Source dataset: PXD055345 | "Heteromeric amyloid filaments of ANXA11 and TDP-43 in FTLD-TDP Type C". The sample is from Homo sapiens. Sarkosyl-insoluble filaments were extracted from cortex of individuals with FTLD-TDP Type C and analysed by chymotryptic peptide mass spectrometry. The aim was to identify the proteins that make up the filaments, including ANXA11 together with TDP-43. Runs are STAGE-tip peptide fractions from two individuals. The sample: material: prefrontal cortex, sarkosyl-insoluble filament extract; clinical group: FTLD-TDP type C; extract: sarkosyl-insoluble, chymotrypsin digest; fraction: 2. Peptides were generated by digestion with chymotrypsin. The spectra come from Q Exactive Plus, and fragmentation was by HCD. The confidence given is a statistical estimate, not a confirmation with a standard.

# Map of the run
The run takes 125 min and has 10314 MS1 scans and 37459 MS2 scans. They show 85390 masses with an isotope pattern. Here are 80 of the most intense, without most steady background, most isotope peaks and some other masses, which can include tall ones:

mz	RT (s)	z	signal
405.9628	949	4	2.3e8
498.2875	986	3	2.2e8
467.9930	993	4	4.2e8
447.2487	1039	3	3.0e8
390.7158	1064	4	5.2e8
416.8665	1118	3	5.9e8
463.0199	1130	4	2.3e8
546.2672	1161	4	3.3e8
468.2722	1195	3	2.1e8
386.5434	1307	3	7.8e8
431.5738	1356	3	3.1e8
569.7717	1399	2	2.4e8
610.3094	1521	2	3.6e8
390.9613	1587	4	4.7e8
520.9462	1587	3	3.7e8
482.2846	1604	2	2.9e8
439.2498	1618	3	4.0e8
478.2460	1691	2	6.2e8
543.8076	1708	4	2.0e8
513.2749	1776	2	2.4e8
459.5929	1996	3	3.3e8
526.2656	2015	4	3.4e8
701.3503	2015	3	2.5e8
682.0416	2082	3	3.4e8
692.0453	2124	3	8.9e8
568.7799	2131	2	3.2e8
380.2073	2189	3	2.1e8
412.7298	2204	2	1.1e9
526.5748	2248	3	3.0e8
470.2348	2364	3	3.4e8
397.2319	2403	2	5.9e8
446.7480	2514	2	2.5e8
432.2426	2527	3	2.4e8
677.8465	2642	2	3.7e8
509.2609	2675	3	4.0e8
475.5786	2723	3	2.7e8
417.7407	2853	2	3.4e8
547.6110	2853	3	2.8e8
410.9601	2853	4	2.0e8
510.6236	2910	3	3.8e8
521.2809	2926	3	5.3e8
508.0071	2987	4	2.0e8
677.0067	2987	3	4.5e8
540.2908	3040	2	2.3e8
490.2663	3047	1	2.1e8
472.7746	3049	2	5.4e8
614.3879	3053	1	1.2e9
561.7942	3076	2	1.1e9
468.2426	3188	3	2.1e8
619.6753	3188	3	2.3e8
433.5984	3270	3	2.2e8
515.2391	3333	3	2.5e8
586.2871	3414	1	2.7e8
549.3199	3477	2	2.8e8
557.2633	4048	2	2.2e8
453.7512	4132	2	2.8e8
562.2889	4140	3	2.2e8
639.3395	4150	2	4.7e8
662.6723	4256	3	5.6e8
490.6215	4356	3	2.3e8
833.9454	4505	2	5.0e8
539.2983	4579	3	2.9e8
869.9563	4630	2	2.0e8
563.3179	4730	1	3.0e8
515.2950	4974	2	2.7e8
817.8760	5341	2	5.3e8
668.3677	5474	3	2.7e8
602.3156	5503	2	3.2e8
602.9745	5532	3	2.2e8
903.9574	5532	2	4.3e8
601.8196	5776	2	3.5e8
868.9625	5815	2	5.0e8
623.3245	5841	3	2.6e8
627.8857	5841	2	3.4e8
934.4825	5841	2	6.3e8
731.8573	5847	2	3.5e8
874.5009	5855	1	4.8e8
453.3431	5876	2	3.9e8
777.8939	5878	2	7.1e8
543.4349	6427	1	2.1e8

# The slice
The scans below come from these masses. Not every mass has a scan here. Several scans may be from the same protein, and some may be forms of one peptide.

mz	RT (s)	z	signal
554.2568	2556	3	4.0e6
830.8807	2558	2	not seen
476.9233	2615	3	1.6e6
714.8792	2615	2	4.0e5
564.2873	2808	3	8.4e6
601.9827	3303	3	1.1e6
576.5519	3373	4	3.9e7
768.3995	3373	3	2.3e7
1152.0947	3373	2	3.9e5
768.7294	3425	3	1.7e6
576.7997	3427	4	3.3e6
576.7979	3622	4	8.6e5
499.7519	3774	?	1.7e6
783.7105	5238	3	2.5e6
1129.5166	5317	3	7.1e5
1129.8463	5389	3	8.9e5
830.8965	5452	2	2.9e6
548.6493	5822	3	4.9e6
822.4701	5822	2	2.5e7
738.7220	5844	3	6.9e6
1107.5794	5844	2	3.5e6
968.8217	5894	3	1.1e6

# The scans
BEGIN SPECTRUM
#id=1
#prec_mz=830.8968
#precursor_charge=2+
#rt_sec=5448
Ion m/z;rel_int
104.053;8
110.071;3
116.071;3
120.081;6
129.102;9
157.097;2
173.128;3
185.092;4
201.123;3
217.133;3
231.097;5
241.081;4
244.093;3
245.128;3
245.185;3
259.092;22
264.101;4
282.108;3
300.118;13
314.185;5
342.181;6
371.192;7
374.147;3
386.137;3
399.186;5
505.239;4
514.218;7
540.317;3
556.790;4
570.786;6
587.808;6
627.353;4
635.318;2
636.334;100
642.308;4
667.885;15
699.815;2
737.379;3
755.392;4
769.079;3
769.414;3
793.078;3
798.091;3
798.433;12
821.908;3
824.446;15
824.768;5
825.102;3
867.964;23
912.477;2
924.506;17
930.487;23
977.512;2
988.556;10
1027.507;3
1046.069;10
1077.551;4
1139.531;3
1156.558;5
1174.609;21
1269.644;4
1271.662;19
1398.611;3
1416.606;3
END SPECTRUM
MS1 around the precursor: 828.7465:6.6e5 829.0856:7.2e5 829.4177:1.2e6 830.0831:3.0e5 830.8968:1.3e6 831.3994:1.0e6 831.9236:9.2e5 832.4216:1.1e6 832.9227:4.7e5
Putative IDs:
#1 EEMPPFPERESSIL	fairly high, 90%
Annotation: y2 245.185, y8 930.487, y9 1077.551, y10 1174.609, y10²⁺ 587.808, y11 1271.662, y11²⁺ 636.334, b2 259.092, b12 1416.606, y8-H2O 912.477, b2-H2O 241.081, a2 231.097, int(SI-CO) 173.128, int(SI) 201.123, int(PF-CO) 217.133, int(PF) 245.128, int(PPF) 342.181, imm. M 104.053, imm. F 120.081

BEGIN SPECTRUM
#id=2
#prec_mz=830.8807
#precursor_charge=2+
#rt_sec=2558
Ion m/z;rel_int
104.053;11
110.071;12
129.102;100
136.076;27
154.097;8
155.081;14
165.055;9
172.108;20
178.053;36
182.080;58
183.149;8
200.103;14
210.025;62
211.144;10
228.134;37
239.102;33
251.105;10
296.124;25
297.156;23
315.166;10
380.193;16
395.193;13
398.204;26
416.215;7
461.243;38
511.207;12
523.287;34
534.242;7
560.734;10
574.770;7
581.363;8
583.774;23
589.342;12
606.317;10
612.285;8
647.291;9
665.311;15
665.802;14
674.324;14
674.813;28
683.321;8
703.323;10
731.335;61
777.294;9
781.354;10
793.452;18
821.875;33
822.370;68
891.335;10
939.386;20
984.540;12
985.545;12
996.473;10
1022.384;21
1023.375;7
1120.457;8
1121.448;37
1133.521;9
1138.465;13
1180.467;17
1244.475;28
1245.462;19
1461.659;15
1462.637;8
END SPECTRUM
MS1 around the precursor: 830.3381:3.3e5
Putative IDs:
#1 QAPAC[Carbamidomethyl]HENMVKVGGY	high, 99%
Annotation: y1 182.080, y2 239.102, y3 296.124, y4 395.193, y5 523.287, y9 996.473, y11²⁺ 647.291, y13 1461.659, y13²⁺ 731.335, b2 200.103, b3 297.156, b10 1138.465, b12²⁺ 683.321, b7-NH3 777.294, b8-NH3 891.335, b9-NH3 1022.384, b10-H2O 1120.457, b10-NH3 1121.448, b10-H2O²⁺ 560.734, b12-H2O²⁺ 674.324, b12-NH3²⁺ 674.813, b13-NH3²⁺ 703.323, b14-NH3 1462.637, a2 172.108, prec-H2O²⁺ 821.875, prec-NH3²⁺ 822.370, imm. M 104.053, imm. H 110.071, imm. Y 136.076

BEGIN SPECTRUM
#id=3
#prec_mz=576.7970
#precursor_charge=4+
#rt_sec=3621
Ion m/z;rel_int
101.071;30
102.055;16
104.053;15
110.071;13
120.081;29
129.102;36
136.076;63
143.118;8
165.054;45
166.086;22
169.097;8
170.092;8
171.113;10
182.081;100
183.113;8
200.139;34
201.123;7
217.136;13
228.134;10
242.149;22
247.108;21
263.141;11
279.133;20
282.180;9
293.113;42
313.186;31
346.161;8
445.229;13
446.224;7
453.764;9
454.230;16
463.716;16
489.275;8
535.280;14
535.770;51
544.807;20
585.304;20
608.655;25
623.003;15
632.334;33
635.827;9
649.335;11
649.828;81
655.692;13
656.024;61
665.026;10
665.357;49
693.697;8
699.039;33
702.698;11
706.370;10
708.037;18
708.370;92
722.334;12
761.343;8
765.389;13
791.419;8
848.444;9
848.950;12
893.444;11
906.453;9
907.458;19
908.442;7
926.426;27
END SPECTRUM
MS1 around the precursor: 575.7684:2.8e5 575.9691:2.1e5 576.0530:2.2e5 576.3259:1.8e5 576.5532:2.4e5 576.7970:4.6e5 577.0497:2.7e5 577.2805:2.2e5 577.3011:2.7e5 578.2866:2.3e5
Putative IDs:
#1 RAGSQLRN[Deamidated]ADVELQQRAVEY	medium, 70%
#2 RAGSQ[Deamidated]LRNADVELQQRAVEY	very low, 10%
These differ only in where the modification sits.
Annotation (first sequence): y1 182.081, y6 765.389, y7 893.444, b10²⁺ 535.770, b11²⁺ 585.304, b12²⁺ 649.828, b13²⁺ 706.370, b16³⁺ 608.655, b17³⁺ 632.334, b18³⁺ 665.357, b19³⁺ 708.370, y2-H2O 293.113, int(AV-CO) 143.118, int(AV) 171.113, int(QL) 242.149, imm. Q 101.071, imm. E 102.055, imm. Y 136.076

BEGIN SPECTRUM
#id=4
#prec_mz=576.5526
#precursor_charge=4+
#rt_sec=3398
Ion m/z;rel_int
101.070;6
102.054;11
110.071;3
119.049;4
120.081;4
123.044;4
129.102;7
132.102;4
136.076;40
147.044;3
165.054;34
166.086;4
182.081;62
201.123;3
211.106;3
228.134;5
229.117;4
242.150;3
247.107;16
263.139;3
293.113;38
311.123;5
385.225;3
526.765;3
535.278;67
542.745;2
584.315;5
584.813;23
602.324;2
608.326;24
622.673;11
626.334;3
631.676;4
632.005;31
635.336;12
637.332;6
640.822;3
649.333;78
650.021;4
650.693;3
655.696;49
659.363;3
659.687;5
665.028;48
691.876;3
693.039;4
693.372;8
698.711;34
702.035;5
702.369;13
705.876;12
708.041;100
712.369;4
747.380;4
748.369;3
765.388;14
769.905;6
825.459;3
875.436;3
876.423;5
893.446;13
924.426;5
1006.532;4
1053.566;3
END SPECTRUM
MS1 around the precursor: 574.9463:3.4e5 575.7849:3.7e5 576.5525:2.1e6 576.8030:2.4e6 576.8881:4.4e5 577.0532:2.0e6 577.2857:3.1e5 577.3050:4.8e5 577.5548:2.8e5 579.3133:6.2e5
Putative IDs:
#1 RAGSQLRNADVELQQRAVEY	high, 99%
Annotation: y1 182.081, y2 311.123, y5 637.332, y6 765.388, y7 893.446, y8 1006.532, b7²⁺ 385.225, b10²⁺ 535.278, b11²⁺ 584.813, b12²⁺ 649.333, b13²⁺ 705.876, b14²⁺ 769.905, b16³⁺ 608.326, b17³⁺ 632.005, b18³⁺ 665.028, b19³⁺ 708.041, y2-H2O 293.113, y6-H2O 747.380, y6-NH3 748.369, y7-H2O 875.436, y7-NH3 876.423, b10-NH3²⁺ 526.765, b12-NH3²⁺ 640.822, int(VE-CO) 201.123, int(VE-H2O) 211.106, int(VE) 229.117, int(QL) 242.150, imm. Q 101.070, imm. E 102.054, imm. Y 136.076

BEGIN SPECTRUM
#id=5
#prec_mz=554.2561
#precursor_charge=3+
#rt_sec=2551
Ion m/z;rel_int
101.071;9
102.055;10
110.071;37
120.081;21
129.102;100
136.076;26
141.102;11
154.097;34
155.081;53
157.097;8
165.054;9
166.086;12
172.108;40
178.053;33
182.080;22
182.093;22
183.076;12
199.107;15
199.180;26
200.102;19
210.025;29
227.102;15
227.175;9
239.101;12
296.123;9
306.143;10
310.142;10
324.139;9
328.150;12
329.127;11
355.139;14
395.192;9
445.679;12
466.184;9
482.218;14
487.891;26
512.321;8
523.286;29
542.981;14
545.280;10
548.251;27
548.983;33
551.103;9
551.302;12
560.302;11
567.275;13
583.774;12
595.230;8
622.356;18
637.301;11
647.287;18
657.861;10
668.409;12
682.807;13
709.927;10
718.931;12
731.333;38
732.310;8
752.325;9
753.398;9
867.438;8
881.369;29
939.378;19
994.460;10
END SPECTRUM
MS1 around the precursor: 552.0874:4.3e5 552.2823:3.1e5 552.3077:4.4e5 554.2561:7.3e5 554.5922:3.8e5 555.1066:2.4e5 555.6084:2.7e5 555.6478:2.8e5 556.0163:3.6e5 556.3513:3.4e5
The same neutral mass as scan 2, in a different charge state and at about the same time. Recurring here: that scan's b2, y1, y2, y3, y4, y5, y11²⁺ and y13²⁺.
Putative IDs:
#1 QAPAC[Carbamidomethyl]HENMVKVGGY	high, 99%
Annotation: y1 182.080, y2 239.101, y3 296.123, y4 395.192, y5 523.286, y6 622.356, y7 753.398, y8 867.438, y10²⁺ 567.275, y11²⁺ 647.287, y12²⁺ 682.807, y13²⁺ 731.333, y13³⁺ 487.891, b2 200.102, b2-H2O 182.093, b2-NH3 183.076, b6-H2O²⁺ 324.139, b8-H2O²⁺ 445.679, a1 101.071, a2 172.108, prec-H2O³⁺ 548.251, int(PAC[Carbamidomethyl]) 329.127, int(PAC[Carbamidomethyl]H) 466.184, int(PAC[Carbamidomethyl]HE) 595.230, imm. E 102.055, imm. H 110.071, imm. Y 136.076

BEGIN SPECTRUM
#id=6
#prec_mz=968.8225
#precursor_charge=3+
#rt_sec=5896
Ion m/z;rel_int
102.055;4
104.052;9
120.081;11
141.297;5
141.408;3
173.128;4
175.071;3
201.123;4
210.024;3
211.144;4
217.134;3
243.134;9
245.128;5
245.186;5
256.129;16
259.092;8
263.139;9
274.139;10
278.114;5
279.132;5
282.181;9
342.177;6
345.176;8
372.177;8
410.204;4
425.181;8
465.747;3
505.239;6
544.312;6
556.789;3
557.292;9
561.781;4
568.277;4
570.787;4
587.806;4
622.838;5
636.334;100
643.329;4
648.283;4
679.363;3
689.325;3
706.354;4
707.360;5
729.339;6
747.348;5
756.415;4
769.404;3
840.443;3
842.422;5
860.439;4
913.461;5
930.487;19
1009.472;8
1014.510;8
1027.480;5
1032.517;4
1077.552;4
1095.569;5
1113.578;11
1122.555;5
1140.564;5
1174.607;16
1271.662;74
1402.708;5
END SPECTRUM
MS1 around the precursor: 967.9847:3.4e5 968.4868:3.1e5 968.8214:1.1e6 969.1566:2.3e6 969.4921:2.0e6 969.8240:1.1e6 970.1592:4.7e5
Against scan 1, the neutral mass is about 1243.67 Da heavier. Recurring here: scan 1's y2, y8, y9, y10, y10²⁺, y11 and y11²⁺.
Putative IDs:
#1 SSVASTDVLATVLEEMPPFPERESSIL	high, 99%
Annotation: y2 245.186, y8 930.487, y8²⁺ 465.747, y9 1077.552, y10 1174.607, y10²⁺ 587.806, y11 1271.662, y11²⁺ 636.334, y12 1402.708, b2 175.071, b3 274.139, b4 345.176, b7 648.283, b8 747.348, b9 860.439, b11 1032.517, b3-H2O 256.129, b8-H2O 729.339, b9-H2O 842.422, b10-H2O 913.461, b11-H2O 1014.510, b12-H2O 1113.578, int(TV-CO) 173.128, int(TV) 201.123, int(PF-CO) 217.134, int(LE) 243.134, int(PF) 245.128, int(EE) 259.092, int(PPF) 342.177, int(LEE) 372.177, int(PPFPE) 568.277, imm. E 102.055, imm. M 104.052, imm. F 120.081

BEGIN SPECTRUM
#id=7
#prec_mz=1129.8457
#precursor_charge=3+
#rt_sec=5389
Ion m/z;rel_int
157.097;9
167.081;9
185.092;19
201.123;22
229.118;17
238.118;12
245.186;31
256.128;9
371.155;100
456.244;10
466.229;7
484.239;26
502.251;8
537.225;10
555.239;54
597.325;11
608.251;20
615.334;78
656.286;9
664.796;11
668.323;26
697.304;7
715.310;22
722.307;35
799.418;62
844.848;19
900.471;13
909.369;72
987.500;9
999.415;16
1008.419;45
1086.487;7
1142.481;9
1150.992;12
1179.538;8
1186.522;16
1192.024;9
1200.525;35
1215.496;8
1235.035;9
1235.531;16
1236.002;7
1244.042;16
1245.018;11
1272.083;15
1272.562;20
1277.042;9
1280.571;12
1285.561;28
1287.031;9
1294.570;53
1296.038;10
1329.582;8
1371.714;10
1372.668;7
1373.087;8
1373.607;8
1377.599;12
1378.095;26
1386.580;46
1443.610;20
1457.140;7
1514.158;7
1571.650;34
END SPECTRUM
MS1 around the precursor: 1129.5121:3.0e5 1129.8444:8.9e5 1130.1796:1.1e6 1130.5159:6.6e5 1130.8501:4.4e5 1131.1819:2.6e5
Putative IDs:
#1 DDGRRDPSSNDIN[Deamidated]GGMEPTPSTVSTPSPSADLL with an M+1 precursor	fairly high, 90%
Annotation: y2 245.186, y6 615.334, y8 799.418, y9 900.471, y10 987.500, y14 1371.714, b6 715.310, b11 1215.496, b11²⁺ 608.251, b12²⁺ 664.796, b13 1443.610, b13²⁺ 722.307, b16²⁺ 844.848, b17²⁺ 909.369, b19²⁺ 1008.419, b22²⁺ 1150.992, b23²⁺ 1200.525, b24²⁺ 1244.042, b25²⁺ 1294.570, b30²⁺ 1514.158, y6-H2O 597.325, b6-H2O 697.304, b12-NH3²⁺ 656.286, b19-H2O²⁺ 999.415, b22-NH3²⁺ 1142.481, b24-H2O²⁺ 1235.035, b24-NH3²⁺ 1235.531, b25-H2O²⁺ 1285.561, b27-H2O²⁺ 1377.599, b27-NH3²⁺ 1378.095, int(PS-CO) 157.097, int(PS-H2O) 167.081, int(PS) 185.092, int(TV) 201.123, int(DI) 229.118, int(PSA-H2O) 238.118, int(PSA) 256.128, int(PSAD) 371.155, int(PTPST) 484.239, int(PSPSAD) 555.239

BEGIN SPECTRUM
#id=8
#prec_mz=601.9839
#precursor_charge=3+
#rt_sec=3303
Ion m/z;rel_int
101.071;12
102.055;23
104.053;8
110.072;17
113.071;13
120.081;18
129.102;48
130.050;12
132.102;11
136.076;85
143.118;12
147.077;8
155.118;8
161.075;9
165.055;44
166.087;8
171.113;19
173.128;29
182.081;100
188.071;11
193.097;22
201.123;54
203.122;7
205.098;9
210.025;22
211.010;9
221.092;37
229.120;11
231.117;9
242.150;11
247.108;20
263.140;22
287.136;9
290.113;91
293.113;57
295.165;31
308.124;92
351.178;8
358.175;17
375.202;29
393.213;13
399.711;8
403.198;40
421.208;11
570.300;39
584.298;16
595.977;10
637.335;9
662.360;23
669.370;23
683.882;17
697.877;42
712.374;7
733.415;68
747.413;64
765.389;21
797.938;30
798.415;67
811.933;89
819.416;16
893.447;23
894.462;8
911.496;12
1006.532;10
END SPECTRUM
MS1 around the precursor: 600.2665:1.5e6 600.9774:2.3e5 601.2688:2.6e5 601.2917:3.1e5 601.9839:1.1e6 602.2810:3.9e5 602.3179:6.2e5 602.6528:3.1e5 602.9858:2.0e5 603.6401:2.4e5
Compared with scan 4, the neutral mass is about 499.25 Da lighter. Shared peaks include that scan's y1, y5, y6, y7 and y8. Moved by the same mass, divided by the ion's charge: scan 4's b12²⁺ to 399.711 (b7²⁺ here).
Putative IDs:
#1 LRNADVELQQRAVEY	high, 99%
Annotation: y1 182.081, y5 637.335, y6 765.389, y7 893.447, y8 1006.532, b5 570.300, b6 669.370, b7 798.415, b7²⁺ 399.711, b8 911.496, b11²⁺ 662.360, b12²⁺ 697.877, b13²⁺ 747.413, b14²⁺ 811.933, y2-H2O 293.113, b8-NH3 894.462, prec-H2O³⁺ 595.977, int(AV-CO) 143.118, int(AV) 171.113, int(VE-CO) 201.123, int(VE) 229.120, int(LQ) 242.150, imm. Q 101.071, imm. E 102.055, imm. Y 136.076

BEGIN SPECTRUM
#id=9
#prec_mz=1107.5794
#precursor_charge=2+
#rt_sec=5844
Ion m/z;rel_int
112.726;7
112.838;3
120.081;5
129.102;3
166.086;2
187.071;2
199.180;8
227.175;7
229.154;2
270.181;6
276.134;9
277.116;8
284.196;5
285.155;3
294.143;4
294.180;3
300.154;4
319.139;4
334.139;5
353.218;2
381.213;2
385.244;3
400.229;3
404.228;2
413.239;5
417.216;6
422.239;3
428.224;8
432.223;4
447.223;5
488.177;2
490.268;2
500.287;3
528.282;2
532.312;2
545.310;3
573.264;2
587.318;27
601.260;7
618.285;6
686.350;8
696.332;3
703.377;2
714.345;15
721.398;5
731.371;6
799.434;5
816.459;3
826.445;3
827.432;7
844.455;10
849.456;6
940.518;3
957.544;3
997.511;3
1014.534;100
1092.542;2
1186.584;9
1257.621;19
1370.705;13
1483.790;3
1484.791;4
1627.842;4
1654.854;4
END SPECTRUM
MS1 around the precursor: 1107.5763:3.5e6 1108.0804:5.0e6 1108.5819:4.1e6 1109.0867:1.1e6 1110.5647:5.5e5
Putative IDs:
#1 ILGEFGNLIAGDPRSSPPVQF	high, 99%
Annotation: y1 166.086, y2 294.143, y4 490.268, y5 587.318, y9 1014.534, y11 1186.584, y12 1257.621, y13 1370.705, y14 1483.790, y16 1654.854, b2 227.175, b3 284.196, b4 413.239, b7 731.371, b8 844.455, b9 957.544, b16 1627.842, y2-H2O 276.134, y2-NH3 277.116, y9-NH3 997.511, b7-NH3 714.345, b8-H2O 826.445, b8-NH3 827.432, b9-NH3 940.518, a2 199.180, a4 385.244, a7 703.377, a8 816.459, int(GE) 187.071, int(GNL) 285.155, int(PPV) 294.180, int(LGE) 300.154, int(FGN) 319.139, int(GEF) 334.139, int(SPPV) 381.213, int(PPVQ) 422.239, int(PRSS) 428.224, int(FGNL) 432.223, int(LGEF) 447.223, imm. F 120.081, y14 isotope 1484.791

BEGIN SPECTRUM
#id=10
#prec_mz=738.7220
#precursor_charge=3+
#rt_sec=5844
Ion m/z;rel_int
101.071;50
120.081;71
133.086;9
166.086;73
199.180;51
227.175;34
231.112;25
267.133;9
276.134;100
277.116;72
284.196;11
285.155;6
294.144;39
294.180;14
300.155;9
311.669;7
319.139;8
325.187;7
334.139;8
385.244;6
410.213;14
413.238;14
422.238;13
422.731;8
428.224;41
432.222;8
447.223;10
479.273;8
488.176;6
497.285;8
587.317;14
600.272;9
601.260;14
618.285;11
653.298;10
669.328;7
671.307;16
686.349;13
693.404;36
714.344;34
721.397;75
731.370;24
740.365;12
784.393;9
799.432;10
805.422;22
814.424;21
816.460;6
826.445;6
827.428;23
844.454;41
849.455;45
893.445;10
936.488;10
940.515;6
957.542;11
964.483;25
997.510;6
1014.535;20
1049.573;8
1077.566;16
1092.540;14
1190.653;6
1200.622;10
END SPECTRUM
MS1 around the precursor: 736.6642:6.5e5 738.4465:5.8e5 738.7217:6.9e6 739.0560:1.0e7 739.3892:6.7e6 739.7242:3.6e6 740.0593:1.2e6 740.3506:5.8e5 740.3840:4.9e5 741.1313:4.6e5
The same neutral mass as scan 9, at another charge and at about the same time. Shared peaks include that scan's b4, b7, b8, b9, y1, y2, y5 and y9.
Putative IDs:
#1 ILGEFGNLIAGDPRSSPPVQF	high, 99%
Annotation: y1 166.086, y2 294.144, y5 587.317, y9 1014.535, b2 227.175, b3 284.196, b4 413.238, b7 731.370, b8 844.454, b9 957.542, b12 1200.622, b16²⁺ 814.424, y2-H2O 276.134, y2-NH3 277.116, y9-NH3 997.510, b7-NH3 714.344, b8-H2O 826.445, b8-NH3 827.428, b9-NH3 940.515, b16-H2O²⁺ 805.422, a2 199.180, a4 385.244, a8 816.460, int(GNL) 285.155, int(PPV) 294.180, int(LGE) 300.155, int(FGN) 319.139, int(PVQ) 325.187, int(GEF) 334.139, int(PPVQ) 422.238, int(PRSS) 428.224, int(FGNL) 432.222, int(LGEF) 447.223, imm. Q 101.071, imm. F 120.081

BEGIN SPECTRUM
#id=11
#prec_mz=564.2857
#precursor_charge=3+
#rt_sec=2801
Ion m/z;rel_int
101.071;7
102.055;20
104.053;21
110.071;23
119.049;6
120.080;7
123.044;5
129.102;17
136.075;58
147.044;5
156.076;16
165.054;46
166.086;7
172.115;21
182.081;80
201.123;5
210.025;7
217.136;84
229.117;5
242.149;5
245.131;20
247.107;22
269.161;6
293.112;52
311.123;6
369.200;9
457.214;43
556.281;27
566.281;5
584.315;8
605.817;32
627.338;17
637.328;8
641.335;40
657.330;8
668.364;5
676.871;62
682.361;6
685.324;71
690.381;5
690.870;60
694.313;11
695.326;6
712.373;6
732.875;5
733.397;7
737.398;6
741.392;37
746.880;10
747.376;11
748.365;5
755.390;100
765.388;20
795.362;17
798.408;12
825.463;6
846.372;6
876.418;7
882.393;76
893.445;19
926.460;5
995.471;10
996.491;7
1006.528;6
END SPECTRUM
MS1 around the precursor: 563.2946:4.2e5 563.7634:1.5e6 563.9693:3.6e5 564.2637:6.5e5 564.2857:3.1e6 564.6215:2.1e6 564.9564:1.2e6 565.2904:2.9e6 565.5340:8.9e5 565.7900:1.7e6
Against scan 8, this peptide measures about 113.09 Da lighter. Shared peaks include that scan's y1, y5, y6, y7 and y8. Moved by the same mass, divided by the ion's charge: scan 8's b5 to 457.214 (b4 here), b6 to 556.281 (b5 here), b7 to 685.324 (b6 here), b8 to 798.408 (b7 here), b11²⁺ to 605.817 (b10²⁺ here).
Putative IDs:
#1 RNADVELQQRAVEY	high, 99%
Annotation: y1 182.081, y2 311.123, y5 637.328, y6 765.388, y7 893.445, y8 1006.528, b4 457.214, b5 556.281, b6 685.324, b7 798.408, b8 926.460, b10²⁺ 605.817, b11²⁺ 641.335, b12²⁺ 690.870, b13²⁺ 755.390, y2-H2O 293.112, y6-H2O 747.376, y6-NH3 748.365, y7-NH3 876.418, b12-NH3²⁺ 682.361, b13-NH3²⁺ 746.880, a6 657.330, int(VE-CO) 201.123, int(VE) 229.117, int(LQ) 242.149, imm. Q 101.071, imm. E 102.055, imm. Y 136.075

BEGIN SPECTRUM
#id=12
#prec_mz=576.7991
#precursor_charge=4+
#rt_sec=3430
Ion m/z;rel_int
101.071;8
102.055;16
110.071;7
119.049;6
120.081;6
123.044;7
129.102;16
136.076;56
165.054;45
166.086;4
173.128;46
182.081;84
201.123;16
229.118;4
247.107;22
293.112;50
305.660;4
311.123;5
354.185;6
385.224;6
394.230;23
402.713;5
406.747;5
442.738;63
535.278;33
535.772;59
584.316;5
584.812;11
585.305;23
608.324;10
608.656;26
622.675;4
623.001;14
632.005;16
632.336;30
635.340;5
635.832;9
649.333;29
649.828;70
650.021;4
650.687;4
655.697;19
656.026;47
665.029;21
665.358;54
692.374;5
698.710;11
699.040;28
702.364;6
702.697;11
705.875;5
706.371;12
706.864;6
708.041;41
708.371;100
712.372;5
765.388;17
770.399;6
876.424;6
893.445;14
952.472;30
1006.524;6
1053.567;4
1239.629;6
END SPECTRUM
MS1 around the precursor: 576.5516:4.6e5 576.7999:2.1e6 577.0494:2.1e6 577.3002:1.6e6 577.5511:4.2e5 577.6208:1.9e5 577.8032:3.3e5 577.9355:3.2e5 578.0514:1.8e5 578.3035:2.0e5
Relative to scan 4, the neutral mass is about 0.99 Da heavier. Shared peaks include that scan's b7²⁺, y1, y2, y6, y7 and y8. Moved by the same mass, divided by the ion's charge: scan 4's b10²⁺ to 535.772, b11²⁺ to 585.305, b12²⁺ to 649.828, b13²⁺ to 706.371, b14²⁺ to 770.399.
Putative IDs:
#1 RAGSQLRN[Deamidated]ADVELQQRAVEY	fairly high, 95%
Annotation: y1 182.081, y2 311.123, y6 765.388, y7 893.445, y8 1006.524, b7²⁺ 385.224, b8²⁺ 442.738, b10²⁺ 535.772, b11²⁺ 585.305, b12²⁺ 649.828, b13²⁺ 706.371, b14²⁺ 770.399, b16³⁺ 608.656, b17³⁺ 632.336, b18³⁺ 665.358, b19³⁺ 708.371, y2-H2O 293.112, y7-NH3 876.424, b4-H2O 354.185, int(VE-CO) 201.123, int(VE) 229.118, imm. Q 101.071, imm. E 102.055, imm. Y 136.076

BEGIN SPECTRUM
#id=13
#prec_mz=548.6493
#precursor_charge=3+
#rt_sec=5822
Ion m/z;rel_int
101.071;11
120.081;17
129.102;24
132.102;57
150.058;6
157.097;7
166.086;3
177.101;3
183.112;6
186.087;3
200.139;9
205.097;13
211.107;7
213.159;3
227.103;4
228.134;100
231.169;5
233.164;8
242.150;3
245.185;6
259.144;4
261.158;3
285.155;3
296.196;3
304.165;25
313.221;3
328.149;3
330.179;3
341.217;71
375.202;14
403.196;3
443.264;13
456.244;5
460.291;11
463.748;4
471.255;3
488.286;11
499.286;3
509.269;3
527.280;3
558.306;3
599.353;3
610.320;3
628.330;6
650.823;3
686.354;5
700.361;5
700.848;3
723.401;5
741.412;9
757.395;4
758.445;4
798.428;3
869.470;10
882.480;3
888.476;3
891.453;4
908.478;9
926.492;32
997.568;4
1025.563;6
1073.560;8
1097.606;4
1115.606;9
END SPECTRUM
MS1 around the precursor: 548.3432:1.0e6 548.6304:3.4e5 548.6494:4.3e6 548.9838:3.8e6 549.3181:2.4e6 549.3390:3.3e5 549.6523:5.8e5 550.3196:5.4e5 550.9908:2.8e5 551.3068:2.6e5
Putative IDs:
#1 INLFPETKATIQGVL	fairly high, 90%
Annotation: y1 132.102, y2 231.169, b2 228.134, b3 341.217, b4 488.286, b10 1115.606, b10²⁺ 558.306, y2-H2O 213.159, b2-NH3 211.107, b4-NH3 471.255, b8-NH3 926.492, b8-NH3²⁺ 463.748, a2 200.139, a3 313.221, a4 460.291, int(GV-CO) 129.102, int(GV) 157.097, int(QG) 186.087, int(PE) 227.103, int(LF-CO) 233.164, int(IQ) 242.150, int(LF) 261.158, int(QGV) 285.155, int(PET) 328.149, int(NLF) 375.202, int(PETK) 456.244, int(PETKA) 527.280, int(PETKAT) 628.330, imm. Q 101.071, imm. F 120.081

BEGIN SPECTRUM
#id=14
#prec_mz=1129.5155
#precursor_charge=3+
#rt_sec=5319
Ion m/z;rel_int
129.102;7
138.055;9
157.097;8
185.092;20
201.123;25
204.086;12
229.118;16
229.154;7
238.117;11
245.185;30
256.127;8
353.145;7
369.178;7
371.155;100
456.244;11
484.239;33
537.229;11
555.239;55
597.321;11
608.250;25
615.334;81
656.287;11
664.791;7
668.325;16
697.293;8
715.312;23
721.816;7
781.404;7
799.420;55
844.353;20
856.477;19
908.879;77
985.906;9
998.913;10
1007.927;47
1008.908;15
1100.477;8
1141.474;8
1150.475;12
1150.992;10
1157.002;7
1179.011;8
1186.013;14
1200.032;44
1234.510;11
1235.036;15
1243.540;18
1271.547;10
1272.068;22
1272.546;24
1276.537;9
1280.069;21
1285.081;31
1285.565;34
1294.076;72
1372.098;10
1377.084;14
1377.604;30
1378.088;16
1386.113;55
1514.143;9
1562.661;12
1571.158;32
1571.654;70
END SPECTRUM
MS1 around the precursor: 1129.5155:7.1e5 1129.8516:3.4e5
Putative IDs:
#1 DDGRRDPSSNDINGGMEPTPSTVSTPSPSADLL with an M+1 precursor	fairly high, 90%
Annotation: y2 245.185, y6 615.334, y8 799.420, b6 715.312, b10 1100.477, b11²⁺ 608.250, b12²⁺ 664.791, b13²⁺ 721.816, b16²⁺ 844.353, b17²⁺ 908.879, b19²⁺ 1007.927, b23²⁺ 1200.032, b24²⁺ 1243.540, b25²⁺ 1294.076, b27²⁺ 1386.113, y6-H2O 597.321, y8-H2O 781.404, b6-H2O 697.293, b12-NH3²⁺ 656.287, b19-H2O²⁺ 998.913, b22-H2O²⁺ 1141.474, b24-NH3²⁺ 1235.036, b25-H2O²⁺ 1285.081, b25-NH3²⁺ 1285.565, b27-H2O²⁺ 1377.084, b27-NH3²⁺ 1377.604, b31-NH3²⁺ 1562.661, int(PS-CO) 157.097, int(PS) 185.092, int(TV) 201.123, int(DI) 229.118, int(PSA-H2O) 238.117, int(PSA) 256.127, int(PSPS) 369.178, int(PSAD) 371.155, int(PTPST) 484.239, int(PSPSAD) 555.239

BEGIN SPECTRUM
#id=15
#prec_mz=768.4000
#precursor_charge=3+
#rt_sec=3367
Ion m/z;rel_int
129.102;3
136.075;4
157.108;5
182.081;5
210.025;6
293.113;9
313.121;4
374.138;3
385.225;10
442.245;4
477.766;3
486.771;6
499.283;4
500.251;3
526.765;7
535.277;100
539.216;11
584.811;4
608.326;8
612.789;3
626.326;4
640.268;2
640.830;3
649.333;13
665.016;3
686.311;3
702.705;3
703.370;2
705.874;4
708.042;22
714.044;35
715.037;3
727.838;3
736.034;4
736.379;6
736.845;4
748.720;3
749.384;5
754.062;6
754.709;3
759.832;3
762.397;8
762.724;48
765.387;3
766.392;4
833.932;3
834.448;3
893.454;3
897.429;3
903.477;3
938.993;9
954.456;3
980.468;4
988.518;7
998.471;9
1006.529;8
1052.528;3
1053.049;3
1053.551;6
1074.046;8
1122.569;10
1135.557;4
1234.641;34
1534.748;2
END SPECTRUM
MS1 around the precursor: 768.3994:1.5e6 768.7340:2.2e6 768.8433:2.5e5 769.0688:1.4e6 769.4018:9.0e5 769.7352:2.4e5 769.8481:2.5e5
Same neutral mass as scan 4, in a different charge state. The peaks in common include that scan's b7²⁺, b10²⁺, b11²⁺, b12²⁺, b13²⁺, y1, y6 and y8.
Putative IDs:
#1 RAGSQLRNADVELQQRAVEY	high, 99%
Annotation: y1 182.081, y6 765.387, y8 1006.529, y10 1234.641, y13 1534.748, y19²⁺ 1074.046, b7²⁺ 385.225, b8²⁺ 442.245, b9²⁺ 477.766, b10²⁺ 535.277, b11²⁺ 584.811, b12²⁺ 649.333, b13²⁺ 705.874, b15²⁺ 833.932, y2-H2O 293.113, y8-H2O 988.518, b10-NH3 1052.528, b10-NH3²⁺ 526.765, b16-NH3²⁺ 903.477, b17-NH3²⁺ 938.993, b19-NH3²⁺ 1053.049, prec-H2O³⁺ 762.397, prec-NH3³⁺ 762.724, imm. Y 136.075, b19-NH3²⁺ isotope 1053.551

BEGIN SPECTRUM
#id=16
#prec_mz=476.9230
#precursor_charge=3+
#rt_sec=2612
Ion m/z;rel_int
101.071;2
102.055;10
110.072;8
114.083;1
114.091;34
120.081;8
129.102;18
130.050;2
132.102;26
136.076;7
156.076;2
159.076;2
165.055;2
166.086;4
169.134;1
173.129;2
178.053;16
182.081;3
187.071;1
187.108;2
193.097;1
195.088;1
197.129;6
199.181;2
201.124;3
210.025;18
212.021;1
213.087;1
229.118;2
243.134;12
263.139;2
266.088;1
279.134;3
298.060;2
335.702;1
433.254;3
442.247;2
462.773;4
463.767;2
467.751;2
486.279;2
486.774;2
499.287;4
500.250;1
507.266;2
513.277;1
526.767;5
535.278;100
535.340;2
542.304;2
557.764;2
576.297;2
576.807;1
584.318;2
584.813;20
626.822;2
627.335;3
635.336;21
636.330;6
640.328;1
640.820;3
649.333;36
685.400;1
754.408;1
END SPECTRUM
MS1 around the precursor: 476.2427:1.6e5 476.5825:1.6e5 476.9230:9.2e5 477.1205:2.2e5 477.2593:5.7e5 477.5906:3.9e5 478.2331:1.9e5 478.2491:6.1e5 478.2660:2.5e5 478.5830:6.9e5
Against scan 15, this peptide measures about 874.43 Da lighter. Recurring here: that scan's b8²⁺, b10²⁺, b11²⁺ and b12²⁺. Shifted by that mass: scan 15's y8 to 132.102 (y1 here).
Putative IDs:
#1 RAGSQLRNADVEL	fairly high, 90%
Annotation: y1 132.102, b8²⁺ 442.247, b10²⁺ 535.278, b11²⁺ 584.813, b12²⁺ 649.333, y1-H2O 114.091, y2-H2O 243.134, b10-NH3²⁺ 526.767, b11-NH3²⁺ 576.297, b12-H2O²⁺ 640.328, b12-NH3²⁺ 640.820, int(AD-CO) 159.076, int(AD) 187.071, int(VE-CO) 201.124, int(VE) 229.118, imm. Q 101.071, imm. E 102.055

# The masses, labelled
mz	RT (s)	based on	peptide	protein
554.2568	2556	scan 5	QAPAC[Carbamidomethyl]HENMVKVGGY	AP2A1
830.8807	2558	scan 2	QAPAC[Carbamidomethyl]HENMVKVGGY	AP2A1
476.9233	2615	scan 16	RAGSQLRNADVEL	AP2A1
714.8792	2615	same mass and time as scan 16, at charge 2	RAGSQLRNADVEL	AP2A1
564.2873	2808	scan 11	RNADVELQQRAVEY	AP2A1 (or a close relative)
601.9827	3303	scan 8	LRNADVELQQRAVEY	AP2A1 (or a close relative)
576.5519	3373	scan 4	RAGSQLRNADVELQQRAVEY	AP2A1
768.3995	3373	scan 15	RAGSQLRNADVELQQRAVEY	AP2A1
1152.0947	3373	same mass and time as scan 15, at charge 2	RAGSQLRNADVELQQRAVEY	AP2A1
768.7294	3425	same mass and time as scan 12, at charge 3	RAGSQLRN[Deamidated]ADVELQQRAVEY	AP2A1
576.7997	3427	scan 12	RAGSQLRN[Deamidated]ADVELQQRAVEY	AP2A1
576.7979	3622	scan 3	RAGSQLRN[Deamidated]ADVELQQRAVEY (uncertain)	AP2A1, if the peptide is right
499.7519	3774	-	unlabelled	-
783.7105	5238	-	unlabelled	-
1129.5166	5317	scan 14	DDGRRDPSSNDINGGMEPTPSTVSTPSPSADLL with an M+1 precursor	AP2A1
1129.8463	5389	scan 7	DDGRRDPSSNDIN[Deamidated]GGMEPTPSTVSTPSPSADLL with an M+1 precursor	AP2A1
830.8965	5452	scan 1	EEMPPFPERESSIL	AP2A1 (or a close relative)
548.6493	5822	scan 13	INLFPETKATIQGVL	AP2A1
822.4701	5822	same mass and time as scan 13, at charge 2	INLFPETKATIQGVL	AP2A1
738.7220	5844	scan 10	ILGEFGNLIAGDPRSSPPVQF	AP2A1
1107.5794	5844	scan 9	ILGEFGNLIAGDPRSSPPVQF	AP2A1
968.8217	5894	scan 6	SSVASTDVLATVLEEMPPFPERESSIL	AP2A1

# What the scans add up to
- Scans 1, 2, 4, 5, 6, 7, 8, 9, 10, 11, 12, 13, 14, 15 and 16: 10 peptides of AP-2 complex subunit alpha-1 (AP2A1, O95782). These scans cover residues 488-523, 549-583, 587-613 and 629-661 of its 977 residues. 3 of the peptides could also come from a close relative. Scan 3 may belong here too.